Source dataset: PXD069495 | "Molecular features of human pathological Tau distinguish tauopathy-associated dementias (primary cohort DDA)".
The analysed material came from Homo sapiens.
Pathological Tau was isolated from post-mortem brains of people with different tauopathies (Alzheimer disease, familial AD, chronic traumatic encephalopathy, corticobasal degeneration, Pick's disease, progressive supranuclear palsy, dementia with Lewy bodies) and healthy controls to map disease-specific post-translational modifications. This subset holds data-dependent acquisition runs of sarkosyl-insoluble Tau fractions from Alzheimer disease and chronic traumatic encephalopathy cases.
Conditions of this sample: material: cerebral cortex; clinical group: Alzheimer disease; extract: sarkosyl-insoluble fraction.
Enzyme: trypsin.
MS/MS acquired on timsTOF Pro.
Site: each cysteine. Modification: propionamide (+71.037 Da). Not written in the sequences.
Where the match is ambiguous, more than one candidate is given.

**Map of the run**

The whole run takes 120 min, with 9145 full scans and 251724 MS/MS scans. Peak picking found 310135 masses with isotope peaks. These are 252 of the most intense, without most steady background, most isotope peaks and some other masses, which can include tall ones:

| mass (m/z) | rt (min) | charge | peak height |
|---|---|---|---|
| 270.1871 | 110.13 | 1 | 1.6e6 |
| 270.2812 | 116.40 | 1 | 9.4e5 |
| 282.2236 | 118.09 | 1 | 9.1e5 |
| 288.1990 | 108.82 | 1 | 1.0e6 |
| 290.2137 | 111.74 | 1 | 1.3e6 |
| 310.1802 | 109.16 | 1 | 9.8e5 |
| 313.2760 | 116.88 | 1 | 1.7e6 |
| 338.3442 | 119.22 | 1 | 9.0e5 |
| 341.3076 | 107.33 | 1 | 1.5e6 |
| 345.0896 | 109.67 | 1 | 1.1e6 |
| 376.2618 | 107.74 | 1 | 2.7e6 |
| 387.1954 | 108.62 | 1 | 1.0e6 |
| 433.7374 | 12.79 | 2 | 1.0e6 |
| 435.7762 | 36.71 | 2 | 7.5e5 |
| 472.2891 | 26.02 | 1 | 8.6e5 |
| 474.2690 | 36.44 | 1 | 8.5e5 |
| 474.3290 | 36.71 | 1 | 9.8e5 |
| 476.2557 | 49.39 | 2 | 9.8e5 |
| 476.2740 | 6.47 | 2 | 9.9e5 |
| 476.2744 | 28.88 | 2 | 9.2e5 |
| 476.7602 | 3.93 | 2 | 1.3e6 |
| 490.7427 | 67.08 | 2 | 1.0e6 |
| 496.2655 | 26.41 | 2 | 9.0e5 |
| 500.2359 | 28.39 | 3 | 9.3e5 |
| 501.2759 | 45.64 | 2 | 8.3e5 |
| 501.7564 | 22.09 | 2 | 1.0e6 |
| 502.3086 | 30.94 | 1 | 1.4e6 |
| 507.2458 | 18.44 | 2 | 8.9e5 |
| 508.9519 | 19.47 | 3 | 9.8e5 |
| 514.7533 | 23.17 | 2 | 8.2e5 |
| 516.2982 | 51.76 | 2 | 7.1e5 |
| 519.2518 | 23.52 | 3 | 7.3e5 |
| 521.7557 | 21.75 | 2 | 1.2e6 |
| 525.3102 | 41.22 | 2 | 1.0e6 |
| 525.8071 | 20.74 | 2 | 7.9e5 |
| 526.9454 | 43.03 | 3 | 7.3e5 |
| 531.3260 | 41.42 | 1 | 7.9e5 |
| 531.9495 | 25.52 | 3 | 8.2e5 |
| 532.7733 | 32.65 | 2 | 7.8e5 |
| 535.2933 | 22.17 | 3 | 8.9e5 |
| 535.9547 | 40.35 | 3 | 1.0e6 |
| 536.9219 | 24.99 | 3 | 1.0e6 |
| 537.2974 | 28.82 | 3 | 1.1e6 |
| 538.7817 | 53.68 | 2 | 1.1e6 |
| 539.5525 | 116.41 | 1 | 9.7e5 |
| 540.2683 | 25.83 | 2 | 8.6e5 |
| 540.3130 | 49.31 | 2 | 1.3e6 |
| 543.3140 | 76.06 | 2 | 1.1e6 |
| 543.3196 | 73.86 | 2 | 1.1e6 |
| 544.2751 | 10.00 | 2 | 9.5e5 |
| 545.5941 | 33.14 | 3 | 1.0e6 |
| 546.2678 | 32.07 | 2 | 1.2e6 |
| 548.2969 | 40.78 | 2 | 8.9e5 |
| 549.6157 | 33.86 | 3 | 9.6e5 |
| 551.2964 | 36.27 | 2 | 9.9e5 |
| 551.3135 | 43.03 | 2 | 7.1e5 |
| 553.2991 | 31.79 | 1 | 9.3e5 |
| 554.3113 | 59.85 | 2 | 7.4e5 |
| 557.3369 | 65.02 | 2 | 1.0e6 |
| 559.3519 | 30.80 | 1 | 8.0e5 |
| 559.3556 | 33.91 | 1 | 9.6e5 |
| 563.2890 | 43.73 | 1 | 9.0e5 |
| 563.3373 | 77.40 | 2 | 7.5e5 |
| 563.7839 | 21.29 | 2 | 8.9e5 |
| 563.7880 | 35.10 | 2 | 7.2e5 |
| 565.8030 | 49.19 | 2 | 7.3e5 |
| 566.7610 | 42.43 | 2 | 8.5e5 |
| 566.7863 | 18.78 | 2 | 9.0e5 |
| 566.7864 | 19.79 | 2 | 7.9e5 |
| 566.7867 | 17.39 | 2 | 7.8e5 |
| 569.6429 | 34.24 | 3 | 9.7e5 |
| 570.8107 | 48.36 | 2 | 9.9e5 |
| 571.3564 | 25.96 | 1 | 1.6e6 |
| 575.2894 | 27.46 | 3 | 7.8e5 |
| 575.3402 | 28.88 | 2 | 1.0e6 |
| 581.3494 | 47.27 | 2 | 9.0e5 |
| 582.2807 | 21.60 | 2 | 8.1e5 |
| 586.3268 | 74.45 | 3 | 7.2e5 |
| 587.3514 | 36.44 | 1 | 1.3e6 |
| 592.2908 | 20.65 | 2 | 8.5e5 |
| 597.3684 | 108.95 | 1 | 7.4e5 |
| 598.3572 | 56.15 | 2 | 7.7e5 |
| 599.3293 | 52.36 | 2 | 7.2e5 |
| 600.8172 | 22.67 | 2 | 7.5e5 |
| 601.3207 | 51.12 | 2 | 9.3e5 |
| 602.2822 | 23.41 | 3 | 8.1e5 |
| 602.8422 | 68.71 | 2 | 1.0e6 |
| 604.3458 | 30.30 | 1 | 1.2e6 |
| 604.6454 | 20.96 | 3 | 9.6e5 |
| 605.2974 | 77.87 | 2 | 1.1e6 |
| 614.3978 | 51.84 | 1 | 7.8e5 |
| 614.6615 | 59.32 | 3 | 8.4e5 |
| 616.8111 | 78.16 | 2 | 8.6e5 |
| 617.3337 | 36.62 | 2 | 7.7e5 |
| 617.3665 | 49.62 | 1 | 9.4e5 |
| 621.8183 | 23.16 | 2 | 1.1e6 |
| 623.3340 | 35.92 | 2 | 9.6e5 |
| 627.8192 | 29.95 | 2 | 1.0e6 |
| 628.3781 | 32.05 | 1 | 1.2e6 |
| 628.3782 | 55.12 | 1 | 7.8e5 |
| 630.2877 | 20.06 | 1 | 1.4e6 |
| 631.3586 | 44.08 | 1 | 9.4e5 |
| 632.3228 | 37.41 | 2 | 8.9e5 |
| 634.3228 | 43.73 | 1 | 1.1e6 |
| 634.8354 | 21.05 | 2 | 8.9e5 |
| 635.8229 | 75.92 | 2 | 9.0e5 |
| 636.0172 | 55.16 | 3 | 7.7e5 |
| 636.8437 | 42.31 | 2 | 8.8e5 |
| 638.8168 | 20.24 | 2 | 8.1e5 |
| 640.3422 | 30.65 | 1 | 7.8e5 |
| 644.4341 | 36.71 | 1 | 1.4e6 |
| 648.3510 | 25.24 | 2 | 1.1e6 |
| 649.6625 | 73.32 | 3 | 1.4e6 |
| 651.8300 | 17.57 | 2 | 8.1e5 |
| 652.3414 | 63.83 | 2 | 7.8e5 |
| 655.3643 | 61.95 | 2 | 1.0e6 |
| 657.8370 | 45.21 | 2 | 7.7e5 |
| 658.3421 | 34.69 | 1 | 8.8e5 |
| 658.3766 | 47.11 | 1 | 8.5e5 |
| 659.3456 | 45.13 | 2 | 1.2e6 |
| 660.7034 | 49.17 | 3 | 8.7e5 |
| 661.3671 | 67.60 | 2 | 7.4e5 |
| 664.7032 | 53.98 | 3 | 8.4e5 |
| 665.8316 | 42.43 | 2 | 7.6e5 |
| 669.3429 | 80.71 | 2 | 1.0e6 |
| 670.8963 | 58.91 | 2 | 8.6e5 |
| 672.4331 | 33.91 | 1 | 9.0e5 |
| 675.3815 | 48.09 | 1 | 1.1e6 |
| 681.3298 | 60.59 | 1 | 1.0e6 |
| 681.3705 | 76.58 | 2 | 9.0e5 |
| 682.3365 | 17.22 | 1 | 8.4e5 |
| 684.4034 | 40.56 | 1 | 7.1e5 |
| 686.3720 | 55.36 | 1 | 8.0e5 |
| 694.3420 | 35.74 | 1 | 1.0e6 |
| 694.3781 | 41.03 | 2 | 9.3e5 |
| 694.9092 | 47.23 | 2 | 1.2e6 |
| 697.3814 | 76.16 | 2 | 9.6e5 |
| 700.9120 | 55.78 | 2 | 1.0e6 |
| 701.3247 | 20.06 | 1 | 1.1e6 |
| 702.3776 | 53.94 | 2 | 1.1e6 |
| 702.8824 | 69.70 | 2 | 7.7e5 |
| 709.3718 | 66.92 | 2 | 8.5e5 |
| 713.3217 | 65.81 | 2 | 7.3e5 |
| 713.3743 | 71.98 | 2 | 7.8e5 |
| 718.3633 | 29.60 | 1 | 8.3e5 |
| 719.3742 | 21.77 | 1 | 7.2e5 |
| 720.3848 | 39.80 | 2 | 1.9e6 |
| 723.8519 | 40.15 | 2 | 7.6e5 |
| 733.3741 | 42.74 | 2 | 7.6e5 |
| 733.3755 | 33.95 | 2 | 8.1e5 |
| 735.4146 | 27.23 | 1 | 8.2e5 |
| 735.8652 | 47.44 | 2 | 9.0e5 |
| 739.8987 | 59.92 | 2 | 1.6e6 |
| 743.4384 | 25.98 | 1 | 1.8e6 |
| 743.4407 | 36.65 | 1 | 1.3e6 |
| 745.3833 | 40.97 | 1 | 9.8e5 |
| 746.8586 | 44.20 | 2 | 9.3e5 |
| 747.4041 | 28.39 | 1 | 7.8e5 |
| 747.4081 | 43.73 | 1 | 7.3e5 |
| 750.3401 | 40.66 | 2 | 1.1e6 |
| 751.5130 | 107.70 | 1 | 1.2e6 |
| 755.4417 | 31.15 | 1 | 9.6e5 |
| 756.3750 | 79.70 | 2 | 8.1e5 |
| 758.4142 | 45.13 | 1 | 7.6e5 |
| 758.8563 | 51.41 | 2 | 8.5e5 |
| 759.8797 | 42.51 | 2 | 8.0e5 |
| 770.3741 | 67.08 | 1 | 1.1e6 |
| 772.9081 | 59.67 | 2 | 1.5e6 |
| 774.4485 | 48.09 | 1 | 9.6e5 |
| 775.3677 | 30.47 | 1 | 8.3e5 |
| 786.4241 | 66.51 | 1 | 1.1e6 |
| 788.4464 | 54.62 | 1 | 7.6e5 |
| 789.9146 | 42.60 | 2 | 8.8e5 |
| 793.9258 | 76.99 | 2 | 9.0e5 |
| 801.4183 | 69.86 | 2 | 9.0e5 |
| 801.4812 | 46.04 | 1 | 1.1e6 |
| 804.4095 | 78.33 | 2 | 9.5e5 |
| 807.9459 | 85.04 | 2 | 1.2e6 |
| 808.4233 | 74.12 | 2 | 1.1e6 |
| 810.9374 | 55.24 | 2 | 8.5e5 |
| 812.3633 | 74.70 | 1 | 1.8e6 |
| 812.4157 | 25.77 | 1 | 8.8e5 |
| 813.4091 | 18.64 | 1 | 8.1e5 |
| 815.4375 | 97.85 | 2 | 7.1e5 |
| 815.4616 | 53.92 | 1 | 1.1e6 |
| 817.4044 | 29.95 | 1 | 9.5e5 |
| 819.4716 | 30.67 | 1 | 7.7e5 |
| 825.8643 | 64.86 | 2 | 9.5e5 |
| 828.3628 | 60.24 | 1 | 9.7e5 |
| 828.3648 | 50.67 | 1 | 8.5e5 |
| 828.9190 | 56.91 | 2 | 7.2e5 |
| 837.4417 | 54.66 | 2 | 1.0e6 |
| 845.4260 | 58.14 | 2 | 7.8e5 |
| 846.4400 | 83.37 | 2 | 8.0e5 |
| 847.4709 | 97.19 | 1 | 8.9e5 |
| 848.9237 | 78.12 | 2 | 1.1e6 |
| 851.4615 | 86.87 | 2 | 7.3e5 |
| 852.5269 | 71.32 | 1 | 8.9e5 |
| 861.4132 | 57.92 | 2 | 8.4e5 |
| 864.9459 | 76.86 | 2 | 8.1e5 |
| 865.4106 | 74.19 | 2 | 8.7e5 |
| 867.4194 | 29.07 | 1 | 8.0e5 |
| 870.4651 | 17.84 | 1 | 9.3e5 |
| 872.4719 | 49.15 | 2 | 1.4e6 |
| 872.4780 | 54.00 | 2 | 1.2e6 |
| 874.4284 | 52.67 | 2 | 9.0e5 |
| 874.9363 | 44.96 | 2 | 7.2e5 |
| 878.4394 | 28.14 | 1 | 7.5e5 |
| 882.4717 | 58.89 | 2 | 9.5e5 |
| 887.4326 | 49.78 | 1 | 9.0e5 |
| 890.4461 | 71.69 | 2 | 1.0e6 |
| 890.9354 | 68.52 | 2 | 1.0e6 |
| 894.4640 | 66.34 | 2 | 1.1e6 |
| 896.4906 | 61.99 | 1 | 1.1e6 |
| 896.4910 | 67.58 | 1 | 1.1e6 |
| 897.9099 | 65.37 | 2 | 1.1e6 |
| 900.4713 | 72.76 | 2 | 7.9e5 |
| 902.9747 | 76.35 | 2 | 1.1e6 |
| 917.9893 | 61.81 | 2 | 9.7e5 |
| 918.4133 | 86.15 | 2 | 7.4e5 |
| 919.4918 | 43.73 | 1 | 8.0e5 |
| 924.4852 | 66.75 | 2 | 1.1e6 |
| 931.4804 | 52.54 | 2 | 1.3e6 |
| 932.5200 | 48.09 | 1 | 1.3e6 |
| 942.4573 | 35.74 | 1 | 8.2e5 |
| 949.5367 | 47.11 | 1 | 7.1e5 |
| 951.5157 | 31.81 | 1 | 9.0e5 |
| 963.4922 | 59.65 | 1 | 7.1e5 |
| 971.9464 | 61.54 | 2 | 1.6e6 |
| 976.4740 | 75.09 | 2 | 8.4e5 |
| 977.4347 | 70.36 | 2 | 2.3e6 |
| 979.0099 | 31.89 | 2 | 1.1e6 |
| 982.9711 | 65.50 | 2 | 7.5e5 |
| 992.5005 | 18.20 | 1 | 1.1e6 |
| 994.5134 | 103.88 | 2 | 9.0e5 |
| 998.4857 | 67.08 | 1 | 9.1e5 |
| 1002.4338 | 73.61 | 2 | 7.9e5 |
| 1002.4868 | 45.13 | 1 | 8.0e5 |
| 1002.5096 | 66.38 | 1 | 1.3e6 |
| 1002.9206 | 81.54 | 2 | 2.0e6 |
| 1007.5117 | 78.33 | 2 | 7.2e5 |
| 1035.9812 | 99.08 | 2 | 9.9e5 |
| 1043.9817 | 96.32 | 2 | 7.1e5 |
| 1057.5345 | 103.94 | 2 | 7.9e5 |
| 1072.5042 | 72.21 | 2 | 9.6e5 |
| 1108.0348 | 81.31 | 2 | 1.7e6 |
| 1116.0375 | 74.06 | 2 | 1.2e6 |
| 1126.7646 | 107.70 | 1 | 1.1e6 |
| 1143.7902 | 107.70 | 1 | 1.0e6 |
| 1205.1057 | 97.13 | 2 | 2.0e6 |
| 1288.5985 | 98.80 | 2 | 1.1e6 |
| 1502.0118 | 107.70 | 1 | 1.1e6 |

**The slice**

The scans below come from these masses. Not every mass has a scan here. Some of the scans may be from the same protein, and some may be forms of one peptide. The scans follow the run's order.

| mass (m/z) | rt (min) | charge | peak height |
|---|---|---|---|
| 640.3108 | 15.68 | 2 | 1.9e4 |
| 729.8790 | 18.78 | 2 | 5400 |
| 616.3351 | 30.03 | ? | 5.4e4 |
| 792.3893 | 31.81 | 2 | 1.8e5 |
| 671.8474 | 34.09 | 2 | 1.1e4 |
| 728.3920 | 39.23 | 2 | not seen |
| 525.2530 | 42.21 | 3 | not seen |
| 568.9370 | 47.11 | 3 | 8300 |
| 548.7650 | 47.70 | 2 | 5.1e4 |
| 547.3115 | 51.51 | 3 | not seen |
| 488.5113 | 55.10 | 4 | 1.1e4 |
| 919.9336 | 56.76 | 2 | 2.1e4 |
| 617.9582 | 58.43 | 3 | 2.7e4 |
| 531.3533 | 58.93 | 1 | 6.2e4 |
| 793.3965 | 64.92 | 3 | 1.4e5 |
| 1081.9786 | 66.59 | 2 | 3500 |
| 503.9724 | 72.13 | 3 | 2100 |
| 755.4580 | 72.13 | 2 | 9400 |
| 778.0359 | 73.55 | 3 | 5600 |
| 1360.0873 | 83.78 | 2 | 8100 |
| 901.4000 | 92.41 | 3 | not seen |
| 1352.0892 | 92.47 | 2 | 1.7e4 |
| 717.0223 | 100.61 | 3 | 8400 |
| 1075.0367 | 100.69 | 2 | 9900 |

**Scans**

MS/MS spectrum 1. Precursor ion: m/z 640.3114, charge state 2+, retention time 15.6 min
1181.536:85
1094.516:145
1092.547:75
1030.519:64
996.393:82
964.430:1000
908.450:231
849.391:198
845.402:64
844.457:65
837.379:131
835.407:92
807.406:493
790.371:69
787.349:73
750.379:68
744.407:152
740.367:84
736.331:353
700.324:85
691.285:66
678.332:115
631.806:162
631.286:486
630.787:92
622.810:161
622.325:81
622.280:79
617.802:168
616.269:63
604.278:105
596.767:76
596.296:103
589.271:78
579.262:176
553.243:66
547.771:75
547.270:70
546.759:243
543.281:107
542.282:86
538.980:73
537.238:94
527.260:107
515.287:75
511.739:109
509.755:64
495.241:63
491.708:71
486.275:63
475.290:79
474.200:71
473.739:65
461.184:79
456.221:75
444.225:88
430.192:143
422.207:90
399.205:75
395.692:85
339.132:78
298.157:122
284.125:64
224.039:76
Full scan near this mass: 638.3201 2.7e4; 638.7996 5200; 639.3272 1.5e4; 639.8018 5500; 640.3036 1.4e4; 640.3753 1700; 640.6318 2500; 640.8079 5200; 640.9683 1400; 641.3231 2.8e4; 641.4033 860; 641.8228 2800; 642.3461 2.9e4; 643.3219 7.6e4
Best match: WKEVAQDCTK selected as M+1
Estimated confidence: high, 99%
Fragment assignments: 298.157 is b2-NH3 | 422.207 is y3 | 444.225 is b3 | 537.238 is y4 | 631.286 is prec-NH3++ | 736.331 is y6 | 835.407 is y7 | 964.430 is y8 | 1092.547 is y9

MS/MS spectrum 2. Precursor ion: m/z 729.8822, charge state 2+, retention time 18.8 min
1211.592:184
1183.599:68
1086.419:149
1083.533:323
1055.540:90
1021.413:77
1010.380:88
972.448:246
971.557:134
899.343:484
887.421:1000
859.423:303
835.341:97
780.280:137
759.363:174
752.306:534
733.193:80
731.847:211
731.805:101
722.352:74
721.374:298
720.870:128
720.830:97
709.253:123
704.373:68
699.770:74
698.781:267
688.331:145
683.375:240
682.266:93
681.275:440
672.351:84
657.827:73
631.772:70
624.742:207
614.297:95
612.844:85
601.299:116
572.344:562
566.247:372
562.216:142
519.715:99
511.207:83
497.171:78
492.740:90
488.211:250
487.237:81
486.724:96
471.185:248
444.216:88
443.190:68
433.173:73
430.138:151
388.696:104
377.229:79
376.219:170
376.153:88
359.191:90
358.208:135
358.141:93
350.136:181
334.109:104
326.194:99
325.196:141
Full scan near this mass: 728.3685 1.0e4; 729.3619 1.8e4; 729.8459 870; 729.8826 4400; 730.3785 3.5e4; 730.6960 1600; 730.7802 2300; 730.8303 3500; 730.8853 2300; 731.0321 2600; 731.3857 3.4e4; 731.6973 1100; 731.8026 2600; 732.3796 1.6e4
Best match: SREDLSAQPVQTK
Estimated confidence: high, 99%
Fragment assignments: 358.208 is y3-H2O | 359.191 is y3-NH3 | 376.219 is y3 | 444.216 is b8++ | 471.185 is b4-NH3 | 488.211 is b4 | 492.740 is b9++ | 572.344 is y5 | 601.299 is b5 | 683.375 is y6-NH3 | 688.331 is b6 | 720.870 is prec-H2O++ | 721.374 is prec-NH3++ | 759.363 is b7 | 859.423 is a8 | 887.421 is b8 | 971.557 is y9 | 1083.533 is b10 | 1211.592 is b11

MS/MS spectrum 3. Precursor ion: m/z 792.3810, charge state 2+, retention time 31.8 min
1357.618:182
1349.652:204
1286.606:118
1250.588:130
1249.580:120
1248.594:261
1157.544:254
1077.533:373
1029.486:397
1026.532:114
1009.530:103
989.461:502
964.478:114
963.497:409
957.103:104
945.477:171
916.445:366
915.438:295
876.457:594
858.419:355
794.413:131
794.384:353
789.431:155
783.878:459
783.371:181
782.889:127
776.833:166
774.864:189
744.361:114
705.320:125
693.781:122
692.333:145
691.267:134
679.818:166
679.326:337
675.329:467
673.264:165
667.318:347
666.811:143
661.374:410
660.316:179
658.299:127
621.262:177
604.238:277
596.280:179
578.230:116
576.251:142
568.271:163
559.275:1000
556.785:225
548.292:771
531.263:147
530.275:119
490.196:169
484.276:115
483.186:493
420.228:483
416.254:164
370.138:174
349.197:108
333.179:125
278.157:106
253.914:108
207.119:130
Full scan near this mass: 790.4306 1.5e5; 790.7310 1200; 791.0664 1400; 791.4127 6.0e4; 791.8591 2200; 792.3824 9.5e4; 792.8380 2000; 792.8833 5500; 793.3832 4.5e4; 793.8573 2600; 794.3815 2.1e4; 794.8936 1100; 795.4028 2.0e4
Best match: AYTGNNSSQIQAAMK
Estimated confidence: high, 99%
Fragment assignments: 278.157 is y2 | 349.197 is y3 | 420.228 is y4 | 490.196 is b5-NH3 | 530.275 is y10-H2O++ | 531.263 is y5-NH3 | 548.292 is y5 | 604.238 is b6-NH3 | 621.262 is b6 | 661.374 is y6 | 666.811 is y13-NH3++ | 675.329 is y13++ | 691.267 is b7-NH3 | 783.371 is prec-H2O++ | 783.878 is prec-NH3++ | 789.431 is y7 | 876.457 is y8 | 945.477 is y9-H2O | 963.497 is y9 | 1077.533 is y10 | 1248.594 is y12 | 1349.652 is y13

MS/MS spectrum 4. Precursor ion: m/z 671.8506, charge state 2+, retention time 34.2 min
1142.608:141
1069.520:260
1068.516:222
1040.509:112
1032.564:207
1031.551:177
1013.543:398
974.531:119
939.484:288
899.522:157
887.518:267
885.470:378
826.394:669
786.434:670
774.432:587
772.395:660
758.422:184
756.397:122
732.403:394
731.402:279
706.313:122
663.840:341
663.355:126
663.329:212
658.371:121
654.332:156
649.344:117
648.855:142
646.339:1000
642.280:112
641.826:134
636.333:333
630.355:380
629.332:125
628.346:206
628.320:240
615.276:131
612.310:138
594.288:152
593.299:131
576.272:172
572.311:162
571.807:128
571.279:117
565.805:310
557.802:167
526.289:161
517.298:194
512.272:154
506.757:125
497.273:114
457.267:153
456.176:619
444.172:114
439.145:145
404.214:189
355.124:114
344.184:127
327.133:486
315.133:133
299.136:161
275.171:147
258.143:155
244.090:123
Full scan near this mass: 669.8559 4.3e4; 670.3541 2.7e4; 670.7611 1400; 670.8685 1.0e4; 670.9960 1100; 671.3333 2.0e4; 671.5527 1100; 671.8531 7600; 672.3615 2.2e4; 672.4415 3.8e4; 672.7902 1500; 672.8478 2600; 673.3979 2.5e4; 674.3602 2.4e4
Best match: PEGDGLKEIEQK
Estimated confidence: very low, 20%
Competing matches: PEGDLGKEIEQK, very low, 20%
Two adjacent residues could be the other way round.
Fragment assignments, assuming the first: 258.143 is y2-NH3 | 275.171 is y2 | 404.214 is y3 | 456.176 is b5 | 517.298 is y4 | 646.339 is y5 | 663.329 is prec-NH3++ | 774.432 is y6 | 826.394 is b8 | 887.518 is y7 | 939.484 is b9 | 1068.516 is b10 | 1069.520 is b10 iso1

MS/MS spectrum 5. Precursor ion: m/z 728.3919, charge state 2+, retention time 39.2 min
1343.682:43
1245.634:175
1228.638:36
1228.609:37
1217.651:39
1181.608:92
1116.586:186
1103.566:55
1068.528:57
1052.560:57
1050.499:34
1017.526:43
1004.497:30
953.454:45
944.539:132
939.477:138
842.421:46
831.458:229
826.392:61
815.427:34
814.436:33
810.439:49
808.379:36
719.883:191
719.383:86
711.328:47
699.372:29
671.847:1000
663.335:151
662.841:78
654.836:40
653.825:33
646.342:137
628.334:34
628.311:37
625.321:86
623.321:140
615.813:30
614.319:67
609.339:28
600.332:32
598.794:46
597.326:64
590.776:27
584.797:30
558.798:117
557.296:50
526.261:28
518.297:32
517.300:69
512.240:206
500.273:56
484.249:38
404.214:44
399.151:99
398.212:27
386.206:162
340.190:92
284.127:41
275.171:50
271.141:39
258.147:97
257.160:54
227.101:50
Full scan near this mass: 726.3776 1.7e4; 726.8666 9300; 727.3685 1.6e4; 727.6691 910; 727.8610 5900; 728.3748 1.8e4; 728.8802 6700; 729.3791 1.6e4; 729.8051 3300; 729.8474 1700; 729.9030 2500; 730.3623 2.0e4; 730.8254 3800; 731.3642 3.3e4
Best match: LPEGDLGKEIEQK
Estimated confidence: high, 99%
Fragment assignments: 227.101 is internal PE | 257.160 is y2-H2O | 258.147 is y2-NH3 | 275.171 is y2 | 284.127 is internal PEG | 340.190 is b3 | 386.206 is y3-H2O | 399.151 is internal PEGD | 404.214 is y3 | 500.273 is y4-NH3 | 512.240 is b5 | 517.300 is y4 | 558.798 is y10++ | 597.326 is a6 | 614.319 is y11-H2O++ | 623.321 is y11++ | 625.321 is b6 | 628.334 is y5-H2O | 646.342 is y5 | 662.841 is y12-H2O++ | 663.335 is y12-NH3++ | 671.847 is y12++ | 719.383 is prec-H2O++ | 719.883 is prec-NH3++ | 810.439 is b8 | 814.436 is y7-NH3 | 831.458 is y7 | 939.477 is b9 | 944.539 is y8 | 1052.560 is b10 | 1116.586 is y10 | 1181.608 is b11 | 1228.609 is y11-NH3 | 1245.634 is y11

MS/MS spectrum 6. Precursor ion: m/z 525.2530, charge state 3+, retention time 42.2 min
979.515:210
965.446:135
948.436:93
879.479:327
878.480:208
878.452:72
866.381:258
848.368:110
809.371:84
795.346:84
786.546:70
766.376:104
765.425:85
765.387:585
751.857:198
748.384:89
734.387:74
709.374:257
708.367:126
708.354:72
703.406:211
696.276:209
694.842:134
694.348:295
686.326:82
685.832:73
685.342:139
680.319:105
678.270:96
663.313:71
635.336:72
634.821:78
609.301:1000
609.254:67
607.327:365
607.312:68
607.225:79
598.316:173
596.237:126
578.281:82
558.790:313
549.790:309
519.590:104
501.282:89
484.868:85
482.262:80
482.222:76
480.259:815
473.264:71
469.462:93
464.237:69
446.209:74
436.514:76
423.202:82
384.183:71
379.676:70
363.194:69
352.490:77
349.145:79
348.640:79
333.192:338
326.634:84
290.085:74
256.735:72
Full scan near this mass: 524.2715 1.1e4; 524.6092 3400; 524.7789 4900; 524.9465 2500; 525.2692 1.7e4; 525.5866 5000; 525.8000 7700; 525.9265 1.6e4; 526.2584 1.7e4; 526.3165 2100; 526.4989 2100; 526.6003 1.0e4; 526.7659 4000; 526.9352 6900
Best match: ADCPHTIGVEFGTR
Estimated confidence: high, 99%
Fragment assignments: 333.192 is y3 | 348.640 is b6++ | 480.259 is y4 | 549.790 is y10-H2O++ | 558.790 is y10++ | 598.316 is y11-H2O++ | 607.327 is y11++ | 609.301 is y5 | 678.270 is b6-H2O | 685.342 is y12-H2O++ | 685.832 is y12-NH3++ | 694.348 is y12++ | 696.276 is b6 | 708.367 is y6 | 751.857 is y13++ | 765.387 is y7 | 809.371 is b7 | 848.368 is b8-H2O | 866.381 is b8 | 878.480 is y8 | 965.446 is b9 | 979.515 is y9

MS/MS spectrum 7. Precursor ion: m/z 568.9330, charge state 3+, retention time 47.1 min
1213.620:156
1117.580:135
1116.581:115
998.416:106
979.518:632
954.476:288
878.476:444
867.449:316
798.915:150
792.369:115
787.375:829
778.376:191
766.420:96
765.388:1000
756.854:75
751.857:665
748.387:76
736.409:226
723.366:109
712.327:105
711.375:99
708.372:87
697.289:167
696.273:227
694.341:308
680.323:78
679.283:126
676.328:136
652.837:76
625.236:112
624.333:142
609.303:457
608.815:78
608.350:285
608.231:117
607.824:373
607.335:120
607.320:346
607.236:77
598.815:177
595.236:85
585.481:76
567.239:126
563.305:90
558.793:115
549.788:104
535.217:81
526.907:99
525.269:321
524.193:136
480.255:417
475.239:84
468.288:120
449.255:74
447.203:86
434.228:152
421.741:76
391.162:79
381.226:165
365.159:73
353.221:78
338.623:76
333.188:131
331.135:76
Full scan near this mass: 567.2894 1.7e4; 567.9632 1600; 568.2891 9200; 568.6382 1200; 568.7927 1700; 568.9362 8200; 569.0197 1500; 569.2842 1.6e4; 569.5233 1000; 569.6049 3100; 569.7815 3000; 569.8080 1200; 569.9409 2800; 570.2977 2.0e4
Against scan 6, the neutral mass is about 131.04 Da heavier. Recurring here: scan 6's y6, y7, y8, y9, y10++, y11++, y12++ and y13++.
Best match: MADCPHTIGVEFGTR
Estimated confidence: high, 99%
Fragment assignments: 333.188 is y3 | 480.255 is y4 | 524.193 is internal DCPH | 549.788 is y10-H2O++ | 558.793 is y10++ | 598.815 is y11-NH3++ | 607.320 is y11++ | 607.824 is y11++ iso1 | 609.303 is y5 | 694.341 is y12++ | 708.372 is y6 | 751.857 is y13++ | 765.388 is y7 | 778.376 is y14-H2O++ | 787.375 is y14++ | 878.476 is y8 | 979.518 is y9 | 1116.581 is y10 | 1117.580 is y10 iso1 | 1213.620 is y11

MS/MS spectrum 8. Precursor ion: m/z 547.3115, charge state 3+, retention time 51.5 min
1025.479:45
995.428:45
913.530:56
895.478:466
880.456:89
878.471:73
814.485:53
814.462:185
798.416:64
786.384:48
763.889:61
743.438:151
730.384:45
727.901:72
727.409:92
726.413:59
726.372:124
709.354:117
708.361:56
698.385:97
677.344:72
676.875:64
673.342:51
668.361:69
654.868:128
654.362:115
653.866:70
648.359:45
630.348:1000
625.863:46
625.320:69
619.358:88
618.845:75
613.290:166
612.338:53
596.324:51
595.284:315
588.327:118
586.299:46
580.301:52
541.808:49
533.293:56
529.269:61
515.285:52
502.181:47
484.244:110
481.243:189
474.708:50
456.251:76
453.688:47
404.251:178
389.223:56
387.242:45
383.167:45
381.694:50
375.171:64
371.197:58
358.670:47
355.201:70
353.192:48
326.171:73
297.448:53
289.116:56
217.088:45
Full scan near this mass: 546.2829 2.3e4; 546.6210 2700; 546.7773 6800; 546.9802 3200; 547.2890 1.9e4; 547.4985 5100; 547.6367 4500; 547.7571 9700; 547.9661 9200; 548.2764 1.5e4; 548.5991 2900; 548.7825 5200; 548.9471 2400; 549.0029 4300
Best match: QELQNLVAIPEKEK selected as M+1
Estimated confidence: high, 99%
Fragment assignments: 371.197 is b3 | 404.251 is y3 | 481.243 is b4-H2O | 484.244 is internal PEKE | 515.285 is y4-H2O | 533.293 is y4 | 595.284 is b5-H2O | 612.338 is y5-H2O | 613.290 is b5 | 625.863 is y11-H2O++ | 630.348 is y5 | 698.385 is a6 | 708.361 is b6-H2O | 709.354 is b6-NH3 | 726.372 is b6 | 726.413 is y6-NH3 | 743.438 is y6 | 814.462 is y7 | 878.471 is b8-H2O | 913.530 is y8

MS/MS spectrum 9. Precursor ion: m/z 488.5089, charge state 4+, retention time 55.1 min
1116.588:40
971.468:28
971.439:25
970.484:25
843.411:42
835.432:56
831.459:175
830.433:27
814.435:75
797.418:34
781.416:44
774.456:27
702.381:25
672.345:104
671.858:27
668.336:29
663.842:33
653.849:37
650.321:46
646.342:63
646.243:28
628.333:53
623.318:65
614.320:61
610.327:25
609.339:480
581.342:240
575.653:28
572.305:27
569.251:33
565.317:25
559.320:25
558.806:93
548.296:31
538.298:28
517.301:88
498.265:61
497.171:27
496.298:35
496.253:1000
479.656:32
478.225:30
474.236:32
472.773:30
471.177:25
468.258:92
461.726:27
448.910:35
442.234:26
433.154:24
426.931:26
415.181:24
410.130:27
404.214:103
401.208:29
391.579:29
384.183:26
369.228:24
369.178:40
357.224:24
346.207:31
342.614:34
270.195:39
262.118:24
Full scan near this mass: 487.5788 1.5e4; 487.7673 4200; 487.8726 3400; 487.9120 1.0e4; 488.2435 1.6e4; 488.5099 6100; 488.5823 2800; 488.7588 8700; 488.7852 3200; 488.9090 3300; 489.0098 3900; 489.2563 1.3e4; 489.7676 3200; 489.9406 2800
Against scan 5, this peptide measures about 495.24 Da heavier. Recurring here: that scan's y3, y4, y5, y7, y10, y10++, y11++ and y12++. Moved by the same mass: that scan's b3 to 835.432 (b7 here).
Best match: [-18.0106]-EDLRLPEGDLGKEIEQK
Estimated confidence: medium, 70%
Fragment assignments: 270.195 is internal LR | 404.214 is y3 | 415.181 is internal EGDL | 468.258 is a4 | 472.773 is y8++ | 496.253 is b4 | 517.301 is y4 | 558.806 is y10++ | 575.653 is y15+++ | 581.342 is a5 | 609.339 is b5 | 614.320 is y11-H2O++ | 623.318 is y11++ | 628.333 is y5-H2O | 646.342 is y5 | 671.858 is y12++ | 797.418 is y14-H2O++ | 814.435 is y7-NH3 | 831.459 is y7 | 835.432 is b7 | 1116.588 is y10

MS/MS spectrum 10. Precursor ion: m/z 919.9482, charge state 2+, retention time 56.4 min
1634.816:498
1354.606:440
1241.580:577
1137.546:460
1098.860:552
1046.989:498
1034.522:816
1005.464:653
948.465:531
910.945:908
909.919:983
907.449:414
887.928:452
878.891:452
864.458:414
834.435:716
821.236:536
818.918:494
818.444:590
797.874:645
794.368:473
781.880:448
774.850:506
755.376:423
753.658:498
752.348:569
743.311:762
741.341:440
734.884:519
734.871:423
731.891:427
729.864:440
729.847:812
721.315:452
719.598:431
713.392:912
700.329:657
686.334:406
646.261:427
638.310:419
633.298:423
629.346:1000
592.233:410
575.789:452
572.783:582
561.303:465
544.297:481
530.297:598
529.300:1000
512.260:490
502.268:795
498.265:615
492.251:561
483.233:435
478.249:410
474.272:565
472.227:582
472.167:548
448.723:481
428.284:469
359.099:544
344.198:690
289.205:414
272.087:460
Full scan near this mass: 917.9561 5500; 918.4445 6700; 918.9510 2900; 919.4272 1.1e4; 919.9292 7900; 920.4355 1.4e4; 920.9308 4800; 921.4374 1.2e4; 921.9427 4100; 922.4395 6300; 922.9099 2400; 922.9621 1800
Best match: MLVASSSEAEPVEQFSK
Estimated confidence: low, 50%
Fragment assignments: 344.198 is b3 | 474.272 is a5 | 492.251 is y4-NH3 | 502.268 is b5 | 638.310 is y5 | 797.874 is y15++ | 834.435 is y7 | 910.945 is prec-H2O++ | 1005.464 is b10 | 1034.522 is y9

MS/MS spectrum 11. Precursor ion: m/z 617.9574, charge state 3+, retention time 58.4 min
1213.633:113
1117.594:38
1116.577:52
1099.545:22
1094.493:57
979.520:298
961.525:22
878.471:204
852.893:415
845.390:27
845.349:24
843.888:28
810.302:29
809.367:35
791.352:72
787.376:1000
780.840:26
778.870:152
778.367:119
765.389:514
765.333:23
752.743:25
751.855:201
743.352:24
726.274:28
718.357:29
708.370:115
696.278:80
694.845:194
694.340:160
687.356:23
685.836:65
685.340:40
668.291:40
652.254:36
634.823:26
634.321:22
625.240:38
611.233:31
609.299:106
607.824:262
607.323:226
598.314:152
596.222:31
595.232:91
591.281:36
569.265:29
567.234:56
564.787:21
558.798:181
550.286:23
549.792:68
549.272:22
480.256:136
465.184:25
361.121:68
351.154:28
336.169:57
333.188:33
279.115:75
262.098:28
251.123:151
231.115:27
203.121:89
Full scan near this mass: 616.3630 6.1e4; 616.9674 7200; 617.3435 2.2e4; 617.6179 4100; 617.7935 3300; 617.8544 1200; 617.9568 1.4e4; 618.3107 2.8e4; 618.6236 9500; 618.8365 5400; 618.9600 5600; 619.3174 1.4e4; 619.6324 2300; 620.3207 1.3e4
Against scan 7, this peptide measures about 147.07 Da heavier. Shared peaks include scan 7's y9, y10, y10++, y11, y11++, y12++, y13++ and y14++.
Best match: FMADCPHTIGVEFGTR
Estimated confidence: high, 99%
Fragment assignments: 251.123 is a2 | 279.115 is b2 | 333.188 is y3 | 336.169 is internal PHT | 465.184 is b4 | 480.256 is y4 | 549.792 is y10-H2O++ | 550.286 is y10-NH3++ | 558.798 is y10++ | 591.281 is y5-H2O | 598.314 is y11-H2O++ | 607.323 is y11++ | 607.824 is y11++ iso1 | 609.299 is y5 | 685.340 is y12-H2O++ | 685.836 is y12-NH3++ | 694.340 is y12++ | 694.845 is y12++ iso1 | 708.370 is y6 | 743.352 is y13-NH3++ | 751.855 is y13++ | 765.389 is y7 | 778.367 is y14-H2O++ | 778.870 is y14-NH3++ | 787.376 is y14++ | 843.888 is y15-H2O++ | 852.893 is y15++ | 878.471 is y8 | 979.520 is y9 | 1099.545 is y10-NH3 | 1116.577 is y10 | 1213.633 is y11

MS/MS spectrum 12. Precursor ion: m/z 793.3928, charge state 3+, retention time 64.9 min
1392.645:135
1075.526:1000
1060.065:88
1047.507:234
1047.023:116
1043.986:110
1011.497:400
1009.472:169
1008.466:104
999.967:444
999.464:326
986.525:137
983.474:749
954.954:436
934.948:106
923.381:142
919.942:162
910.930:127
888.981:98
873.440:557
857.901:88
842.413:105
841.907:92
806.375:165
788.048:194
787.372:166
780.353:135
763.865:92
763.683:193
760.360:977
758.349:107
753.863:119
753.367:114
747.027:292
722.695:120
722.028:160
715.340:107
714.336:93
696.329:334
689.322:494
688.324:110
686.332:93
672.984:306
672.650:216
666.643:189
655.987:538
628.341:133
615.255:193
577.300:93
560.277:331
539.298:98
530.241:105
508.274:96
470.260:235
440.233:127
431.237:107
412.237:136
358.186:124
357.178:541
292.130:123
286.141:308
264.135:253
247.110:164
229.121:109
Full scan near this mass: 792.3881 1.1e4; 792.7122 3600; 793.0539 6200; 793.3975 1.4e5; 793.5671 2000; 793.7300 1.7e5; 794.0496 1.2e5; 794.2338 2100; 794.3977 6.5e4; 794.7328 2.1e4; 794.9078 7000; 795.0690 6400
Best match: unknown

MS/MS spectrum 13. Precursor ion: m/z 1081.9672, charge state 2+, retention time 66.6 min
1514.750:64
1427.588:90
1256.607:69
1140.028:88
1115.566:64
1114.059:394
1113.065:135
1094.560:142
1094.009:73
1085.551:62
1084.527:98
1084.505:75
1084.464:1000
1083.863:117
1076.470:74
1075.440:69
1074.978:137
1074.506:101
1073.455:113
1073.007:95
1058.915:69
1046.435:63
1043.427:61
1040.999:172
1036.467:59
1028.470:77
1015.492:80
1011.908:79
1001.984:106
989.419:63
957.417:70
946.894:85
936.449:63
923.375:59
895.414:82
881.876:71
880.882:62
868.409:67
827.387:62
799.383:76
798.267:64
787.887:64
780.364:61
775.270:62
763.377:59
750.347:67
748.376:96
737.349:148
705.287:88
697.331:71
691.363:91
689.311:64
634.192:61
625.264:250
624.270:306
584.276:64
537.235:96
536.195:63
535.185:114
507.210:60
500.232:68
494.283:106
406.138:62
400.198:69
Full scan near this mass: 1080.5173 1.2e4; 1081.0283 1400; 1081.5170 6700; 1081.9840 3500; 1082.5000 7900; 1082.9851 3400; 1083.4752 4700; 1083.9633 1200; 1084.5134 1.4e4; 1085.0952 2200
Best match: [-17.0265]-QYMEEENYDKIISECSK
Estimated confidence: fairly high, 90%
Fragment assignments: 406.138 is b3 | 535.185 is b4 | 537.235 is y4 | 624.270 is y5 | 705.287 is b11-NH3++ | 737.349 is y6 | 750.347 is y12++ | 775.270 is b6-H2O | 1073.455 is prec-NH3++ | 1256.607 is y10

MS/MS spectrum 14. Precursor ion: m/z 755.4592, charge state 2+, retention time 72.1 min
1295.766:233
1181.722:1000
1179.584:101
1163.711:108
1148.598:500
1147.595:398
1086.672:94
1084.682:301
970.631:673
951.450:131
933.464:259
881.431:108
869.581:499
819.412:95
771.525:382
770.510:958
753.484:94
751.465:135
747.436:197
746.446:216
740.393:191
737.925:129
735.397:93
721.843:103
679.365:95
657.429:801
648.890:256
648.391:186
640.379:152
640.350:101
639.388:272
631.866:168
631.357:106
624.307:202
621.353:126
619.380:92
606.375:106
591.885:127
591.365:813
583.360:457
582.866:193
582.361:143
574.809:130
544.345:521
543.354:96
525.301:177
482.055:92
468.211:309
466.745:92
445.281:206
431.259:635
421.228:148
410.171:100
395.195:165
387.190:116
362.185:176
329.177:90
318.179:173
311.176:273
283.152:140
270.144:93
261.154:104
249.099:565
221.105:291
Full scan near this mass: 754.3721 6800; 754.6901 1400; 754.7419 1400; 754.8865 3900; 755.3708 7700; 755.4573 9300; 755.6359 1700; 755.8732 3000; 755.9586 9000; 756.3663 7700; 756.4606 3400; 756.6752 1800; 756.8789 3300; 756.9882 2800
Best match: LTNPNTVIILIGNK
Estimated confidence: high, 99%
Fragment assignments: 261.154 is y2 | 311.176 is b3-H2O | 318.179 is y3 | 329.177 is b3 | 431.259 is y4 | 525.301 is internal PNTVI | 544.345 is y5 | 582.361 is y11-H2O++ | 582.866 is y11-H2O++ iso1 | 591.365 is y11++ | 624.307 is b6-NH3 | 639.388 is y12-H2O++ | 648.391 is y12++ | 648.890 is y12++ iso1 | 657.429 is y6 | 740.393 is b7 | 746.446 is prec-H2O++ | 753.484 is y7-NH3 | 770.510 is y7 | 869.581 is y8 | 970.631 is y9 | 1084.682 is y10 | 1163.711 is y11-H2O | 1181.722 is y11 | 1295.766 is y12

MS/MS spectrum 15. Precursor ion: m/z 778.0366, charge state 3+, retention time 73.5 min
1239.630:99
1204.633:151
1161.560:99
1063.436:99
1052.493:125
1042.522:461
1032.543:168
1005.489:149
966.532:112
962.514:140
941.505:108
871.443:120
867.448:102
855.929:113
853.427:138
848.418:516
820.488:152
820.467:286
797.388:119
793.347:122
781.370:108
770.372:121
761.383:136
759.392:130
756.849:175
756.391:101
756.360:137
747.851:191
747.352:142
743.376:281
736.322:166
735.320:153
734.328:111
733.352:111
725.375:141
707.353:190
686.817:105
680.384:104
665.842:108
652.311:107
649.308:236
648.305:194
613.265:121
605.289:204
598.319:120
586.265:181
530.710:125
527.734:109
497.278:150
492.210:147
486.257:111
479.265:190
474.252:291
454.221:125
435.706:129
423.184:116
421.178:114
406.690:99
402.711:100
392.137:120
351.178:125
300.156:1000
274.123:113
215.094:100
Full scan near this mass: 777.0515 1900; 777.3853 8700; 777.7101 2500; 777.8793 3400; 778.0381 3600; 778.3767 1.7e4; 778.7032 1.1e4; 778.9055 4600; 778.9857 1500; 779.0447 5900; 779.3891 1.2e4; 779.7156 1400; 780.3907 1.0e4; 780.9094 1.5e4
Best match: YEQAIQCYTEAISLCPTEK
Estimated confidence: high, 99%
Fragment assignments: 421.178 is b3 | 474.252 is y4 | 492.210 is b4 | 605.289 is b5 | 648.305 is y5 | 733.352 is b6 | 743.376 is y6-H2O | 761.383 is y6 | 848.418 is y7 | 1032.543 is y9 | 1161.560 is y10

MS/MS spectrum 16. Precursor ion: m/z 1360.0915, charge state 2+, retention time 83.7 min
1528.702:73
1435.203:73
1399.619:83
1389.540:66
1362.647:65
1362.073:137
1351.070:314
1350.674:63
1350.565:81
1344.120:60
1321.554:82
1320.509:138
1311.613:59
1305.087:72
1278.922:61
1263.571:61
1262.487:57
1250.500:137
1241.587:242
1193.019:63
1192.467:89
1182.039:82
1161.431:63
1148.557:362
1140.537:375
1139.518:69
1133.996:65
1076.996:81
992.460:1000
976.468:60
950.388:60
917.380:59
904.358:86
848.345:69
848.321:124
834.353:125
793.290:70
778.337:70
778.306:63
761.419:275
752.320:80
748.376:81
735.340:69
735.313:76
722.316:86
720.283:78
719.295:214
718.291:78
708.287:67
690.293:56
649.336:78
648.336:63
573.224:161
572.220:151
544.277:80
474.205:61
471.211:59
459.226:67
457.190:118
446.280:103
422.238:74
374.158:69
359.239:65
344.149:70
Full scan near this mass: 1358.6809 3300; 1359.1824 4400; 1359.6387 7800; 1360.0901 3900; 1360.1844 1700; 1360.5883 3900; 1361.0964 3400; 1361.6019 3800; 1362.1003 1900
Best match: [+43.0058]-ADDLDFETGDAGASATFPM[+15.9949]QCSALR
Estimated confidence: very low, 30%
Competing matches: [+43.0058]-ADDLDFETGDAGASATFP[+15.9949]MQCSALR, very low, 10%
These differ only in where the modification sits.
Fragment assignments, assuming the first: 359.239 is y3 | 446.280 is y4 | 573.224 is b5 | 720.283 is b6 | 735.340 is y13++ | 748.376 is y6 | 950.388 is b8 | 992.460 is y8 | 1139.518 is y9 | 1250.500 is b12 | 1311.613 is y11 | 1351.070 is prec-H2O++

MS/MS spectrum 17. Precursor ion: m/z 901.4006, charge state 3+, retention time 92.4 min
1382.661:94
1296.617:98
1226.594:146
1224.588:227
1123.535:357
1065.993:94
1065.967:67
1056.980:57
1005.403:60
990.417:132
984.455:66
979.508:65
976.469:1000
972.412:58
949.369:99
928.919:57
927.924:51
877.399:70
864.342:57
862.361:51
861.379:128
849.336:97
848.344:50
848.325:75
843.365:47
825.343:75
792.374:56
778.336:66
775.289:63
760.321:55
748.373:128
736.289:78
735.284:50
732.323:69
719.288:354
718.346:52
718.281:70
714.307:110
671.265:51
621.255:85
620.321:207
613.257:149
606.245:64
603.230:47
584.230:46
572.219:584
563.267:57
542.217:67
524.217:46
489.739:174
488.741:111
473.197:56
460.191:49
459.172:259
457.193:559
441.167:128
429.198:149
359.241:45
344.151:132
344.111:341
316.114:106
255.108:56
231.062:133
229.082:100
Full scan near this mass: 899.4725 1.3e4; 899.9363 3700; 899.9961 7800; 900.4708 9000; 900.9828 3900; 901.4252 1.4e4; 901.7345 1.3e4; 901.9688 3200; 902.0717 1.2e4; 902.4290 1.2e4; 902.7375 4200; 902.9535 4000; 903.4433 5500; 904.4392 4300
Best match: [+42.0106]-ADDLDFETGDAGASATFPMQCSALR
Estimated confidence: high, 99%
Fragment assignments: 229.082 is b2 | 231.062 is internal DD | 316.114 is a3 | 344.111 is b3 | 359.241 is y3 | 429.198 is a4 | 457.193 is b4 | 459.172 is internal DDLD | 488.741 is y8++ | 572.219 is b5 | 620.321 is y5 | 718.346 is y13-H2O++ | 719.288 is b6 | 748.373 is y6 | 848.325 is b7 | 877.399 is y17++ | 927.924 is y18++ | 949.369 is b8 | 976.469 is y8 | 1056.980 is y20-H2O++ | 1065.993 is y20++ | 1123.535 is y9 | 1224.588 is y10 | 1382.661 is y12

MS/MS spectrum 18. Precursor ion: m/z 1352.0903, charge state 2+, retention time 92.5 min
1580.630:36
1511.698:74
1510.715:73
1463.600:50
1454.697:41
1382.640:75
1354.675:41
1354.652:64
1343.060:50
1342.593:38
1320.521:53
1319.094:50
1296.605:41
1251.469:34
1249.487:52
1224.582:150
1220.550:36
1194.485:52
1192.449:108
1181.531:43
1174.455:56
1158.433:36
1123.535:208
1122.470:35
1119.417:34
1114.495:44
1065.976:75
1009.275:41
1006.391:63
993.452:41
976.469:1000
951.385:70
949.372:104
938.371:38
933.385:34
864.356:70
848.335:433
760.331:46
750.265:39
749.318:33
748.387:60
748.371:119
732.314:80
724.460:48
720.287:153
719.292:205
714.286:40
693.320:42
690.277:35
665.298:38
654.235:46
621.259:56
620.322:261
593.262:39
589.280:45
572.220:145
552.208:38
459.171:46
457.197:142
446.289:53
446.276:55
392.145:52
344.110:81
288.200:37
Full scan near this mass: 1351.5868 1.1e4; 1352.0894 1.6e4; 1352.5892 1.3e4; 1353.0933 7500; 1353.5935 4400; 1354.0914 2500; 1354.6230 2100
Best match: [+43.0058]-ADDLDFETGDAGASATFPMQCSALR
Estimated confidence: very low, 35%
Fragment assignments: 288.200 is y2 | 392.145 is internal DFE | 446.276 is y4 | 459.171 is internal DDLD | 620.322 is y5 | 720.287 is b6 | 748.371 is y6 | 976.469 is y8 | 1065.976 is y20++ | 1114.495 is y21-H2O++ | 1123.535 is y9 | 1224.582 is y10 | 1343.060 is prec-H2O++ | 1382.640 is y12 | 1510.715 is y14 | 1580.630 is b16

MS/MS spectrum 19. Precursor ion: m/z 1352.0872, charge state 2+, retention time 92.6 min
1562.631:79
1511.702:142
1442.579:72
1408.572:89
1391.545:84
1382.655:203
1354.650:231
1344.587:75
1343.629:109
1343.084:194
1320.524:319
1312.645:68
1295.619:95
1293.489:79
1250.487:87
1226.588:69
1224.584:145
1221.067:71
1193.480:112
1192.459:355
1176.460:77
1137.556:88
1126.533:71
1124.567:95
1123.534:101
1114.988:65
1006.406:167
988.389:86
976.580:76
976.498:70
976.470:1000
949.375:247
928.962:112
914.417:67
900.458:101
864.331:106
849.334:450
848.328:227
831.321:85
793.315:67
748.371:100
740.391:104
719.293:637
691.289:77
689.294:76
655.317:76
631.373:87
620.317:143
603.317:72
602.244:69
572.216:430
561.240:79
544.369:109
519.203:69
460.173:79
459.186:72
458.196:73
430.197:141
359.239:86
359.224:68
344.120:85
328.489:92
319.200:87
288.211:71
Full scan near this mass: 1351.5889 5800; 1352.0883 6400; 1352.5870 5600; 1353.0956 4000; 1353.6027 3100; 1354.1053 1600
Against scan 17, this peptide measures about 0.98 Da heavier. The peaks in common include that scan's y3, y5, y6, y8, y9, y10 and y12.
Best match: [+43.0058]-ADDLDFETGDAGASATFPMQCSALR
Estimated confidence: medium, 80%
Fragment assignments: 359.239 is y3 | 458.196 is b4 | 620.317 is y5 | 748.371 is y6 | 831.321 is b7-H2O | 849.334 is b7 | 976.470 is y8 | 1114.988 is y21-NH3++ | 1123.534 is y9 | 1193.480 is b11 | 1224.584 is y10 | 1250.487 is b12 | 1295.619 is y11 | 1343.084 is prec-H2O++ | 1382.655 is y12 | 1408.572 is b14 | 1562.631 is b16-H2O

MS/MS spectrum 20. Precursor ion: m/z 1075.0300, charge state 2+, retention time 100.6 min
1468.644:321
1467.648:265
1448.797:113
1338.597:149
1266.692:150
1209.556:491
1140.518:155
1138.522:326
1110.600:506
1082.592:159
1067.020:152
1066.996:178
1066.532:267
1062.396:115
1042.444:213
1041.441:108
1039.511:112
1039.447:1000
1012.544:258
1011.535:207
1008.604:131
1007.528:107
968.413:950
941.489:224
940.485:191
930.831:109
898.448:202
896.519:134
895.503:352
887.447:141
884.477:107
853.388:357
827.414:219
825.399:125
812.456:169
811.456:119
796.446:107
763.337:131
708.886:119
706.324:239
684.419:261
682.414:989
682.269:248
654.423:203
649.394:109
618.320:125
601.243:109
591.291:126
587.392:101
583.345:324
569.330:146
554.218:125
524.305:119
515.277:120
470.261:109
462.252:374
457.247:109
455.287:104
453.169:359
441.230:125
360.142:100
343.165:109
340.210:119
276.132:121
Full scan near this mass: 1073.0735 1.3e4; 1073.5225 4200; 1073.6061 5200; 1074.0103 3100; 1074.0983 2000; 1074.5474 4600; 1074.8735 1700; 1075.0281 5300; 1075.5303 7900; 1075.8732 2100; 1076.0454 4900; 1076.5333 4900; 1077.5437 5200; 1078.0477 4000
Best match: ILLDQVEEAVADFDECIR
Estimated confidence: high, 99%
Fragment assignments: 455.287 is b4 | 462.252 is y3 | 470.261 is internal LLDQ | 583.345 is b5 | 591.291 is y4 | 654.423 is a6 | 682.414 is b6 | 706.324 is y5 | 811.456 is b7 | 853.388 is y6 | 968.413 is y7 | 1011.535 is b9 | 1012.544 is b9 iso1 | 1039.447 is y8 | 1110.600 is b10 | 1138.522 is y9 | 1209.556 is y10 | 1338.597 is y11 | 1467.648 is y12 | 1468.644 is y12 iso1

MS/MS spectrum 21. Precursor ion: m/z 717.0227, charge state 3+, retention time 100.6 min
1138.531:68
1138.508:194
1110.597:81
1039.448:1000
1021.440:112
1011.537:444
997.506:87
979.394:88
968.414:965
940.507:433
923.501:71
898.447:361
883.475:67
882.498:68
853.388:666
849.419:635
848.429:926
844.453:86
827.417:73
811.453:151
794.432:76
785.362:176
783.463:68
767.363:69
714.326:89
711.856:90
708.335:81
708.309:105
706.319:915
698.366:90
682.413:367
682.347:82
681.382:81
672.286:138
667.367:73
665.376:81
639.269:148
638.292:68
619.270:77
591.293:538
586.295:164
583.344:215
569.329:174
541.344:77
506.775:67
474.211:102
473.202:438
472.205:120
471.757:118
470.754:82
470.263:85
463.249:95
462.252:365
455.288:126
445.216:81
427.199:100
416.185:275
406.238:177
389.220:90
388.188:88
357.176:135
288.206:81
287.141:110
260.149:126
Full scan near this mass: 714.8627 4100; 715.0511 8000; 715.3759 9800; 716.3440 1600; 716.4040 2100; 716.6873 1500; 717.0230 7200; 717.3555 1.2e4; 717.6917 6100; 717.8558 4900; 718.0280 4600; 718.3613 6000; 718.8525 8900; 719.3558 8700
Same neutral mass as scan 20, at another charge and at about the same time. Shared peaks include scan 20's b10, y3, y4, y5, y6, y7, y8 and y9.
Best match: ILLDQVEEAVADFDECIR
Estimated confidence: high, 99%
Fragment assignments: 287.141 is y4-H2O++ | 288.206 is y2 | 357.176 is internal LDQ | 427.199 is y6++ | 445.216 is y3-NH3 | 455.288 is b4 | 462.252 is y3 | 470.263 is internal LLDQ | 472.205 is internal DQVE | 583.344 is b5 | 591.293 is y4 | 665.376 is b6-NH3 | 682.413 is b6 | 706.319 is y5 | 783.463 is a7 | 794.432 is b7-NH3 | 811.453 is b7 | 853.388 is y6 | 940.507 is b8 | 968.414 is y7 | 1011.537 is b9 | 1021.440 is y8-H2O | 1039.448 is y8 | 1110.597 is b10 | 1138.531 is y9

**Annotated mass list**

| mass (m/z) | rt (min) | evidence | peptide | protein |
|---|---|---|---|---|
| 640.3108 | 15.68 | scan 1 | WKEVAQDCTK selected as M+1 | TOMM70 |
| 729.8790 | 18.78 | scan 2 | SREDLSAQPVQTK | TJP1 |
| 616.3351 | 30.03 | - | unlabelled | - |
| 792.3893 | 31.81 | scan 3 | AYTGNNSSQIQAAMK | TOMM70 |
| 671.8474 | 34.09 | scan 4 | PEGDGLKEIEQK (only a guess) | - |
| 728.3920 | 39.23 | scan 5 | LPEGDLGKEIEQK | EIF5A (or a close relative) |
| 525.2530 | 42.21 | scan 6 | ADCPHTIGVEFGTR | RAB14 |
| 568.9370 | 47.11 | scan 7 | MADCPHTIGVEFGTR | RAB14 |
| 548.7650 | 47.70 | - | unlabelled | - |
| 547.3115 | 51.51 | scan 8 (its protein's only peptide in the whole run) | QELQNLVAIPEKEK selected as M+1 | BMERB1 (rests on one peptide) |
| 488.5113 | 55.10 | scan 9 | [-18.0106]-EDLRLPEGDLGKEIEQK (uncertain) | EIF5A (or a close relative), if the peptide is right |
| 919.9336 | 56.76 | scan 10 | MLVASSSEAEPVEQFSK (uncertain) | TRAPPC8, if the peptide is right |
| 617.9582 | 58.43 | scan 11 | FMADCPHTIGVEFGTR | RAB14 |
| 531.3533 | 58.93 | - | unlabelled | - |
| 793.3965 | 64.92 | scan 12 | unlabelled | - |
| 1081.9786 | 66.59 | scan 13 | [-17.0265]-QYMEEENYDKIISECSK | TOMM70 |
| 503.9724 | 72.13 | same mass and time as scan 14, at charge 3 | LTNPNTVIILIGNK | RAB14 |
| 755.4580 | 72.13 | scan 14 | LTNPNTVIILIGNK | RAB14 |
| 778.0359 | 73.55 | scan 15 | YEQAIQCYTEAISLCPTEK | TOMM70 |
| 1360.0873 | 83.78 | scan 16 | [+43.0058]-ADDLDFETGDAGASATFPM[+15.9949]QCSALR (only a guess) | EIF5A (or a close relative), if the peptide is right |
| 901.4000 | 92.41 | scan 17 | [+42.0106]-ADDLDFETGDAGASATFPMQCSALR | EIF5A (or a close relative) |
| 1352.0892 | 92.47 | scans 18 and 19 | [+43.0058]-ADDLDFETGDAGASATFPMQCSALR (uncertain) | EIF5A (or a close relative), if the peptide is right |
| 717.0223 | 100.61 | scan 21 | ILLDQVEEAVADFDECIR | TOMM70 |
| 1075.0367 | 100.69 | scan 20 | ILLDQVEEAVADFDECIR | TOMM70 |

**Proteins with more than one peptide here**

- Scans 1, 3, 13, 15, 20 and 21: 5 peptides of Mitochondrial import receptor subunit TOM70 (TOMM70, O94826). These scans cover residues 130-148, 169-178, 303-319, 412-429 and 449-463 of its 608 residues.
- Scans 5 and 17: 2 peptides of Eukaryotic translation initiation factor 5A-1 (EIF5A, P63241). These scans cover residues 2-26 and 114-126 of its 154 residues. Each could also come from a close relative. Scans 9, 16, 18 and 19 may belong here too.
- Scans 6, 7, 11 and 14: 4 peptides of Ras-related protein Rab-14 (RAB14, P61106). These scans cover residues 36-51 and 112-125 of its 215 residues.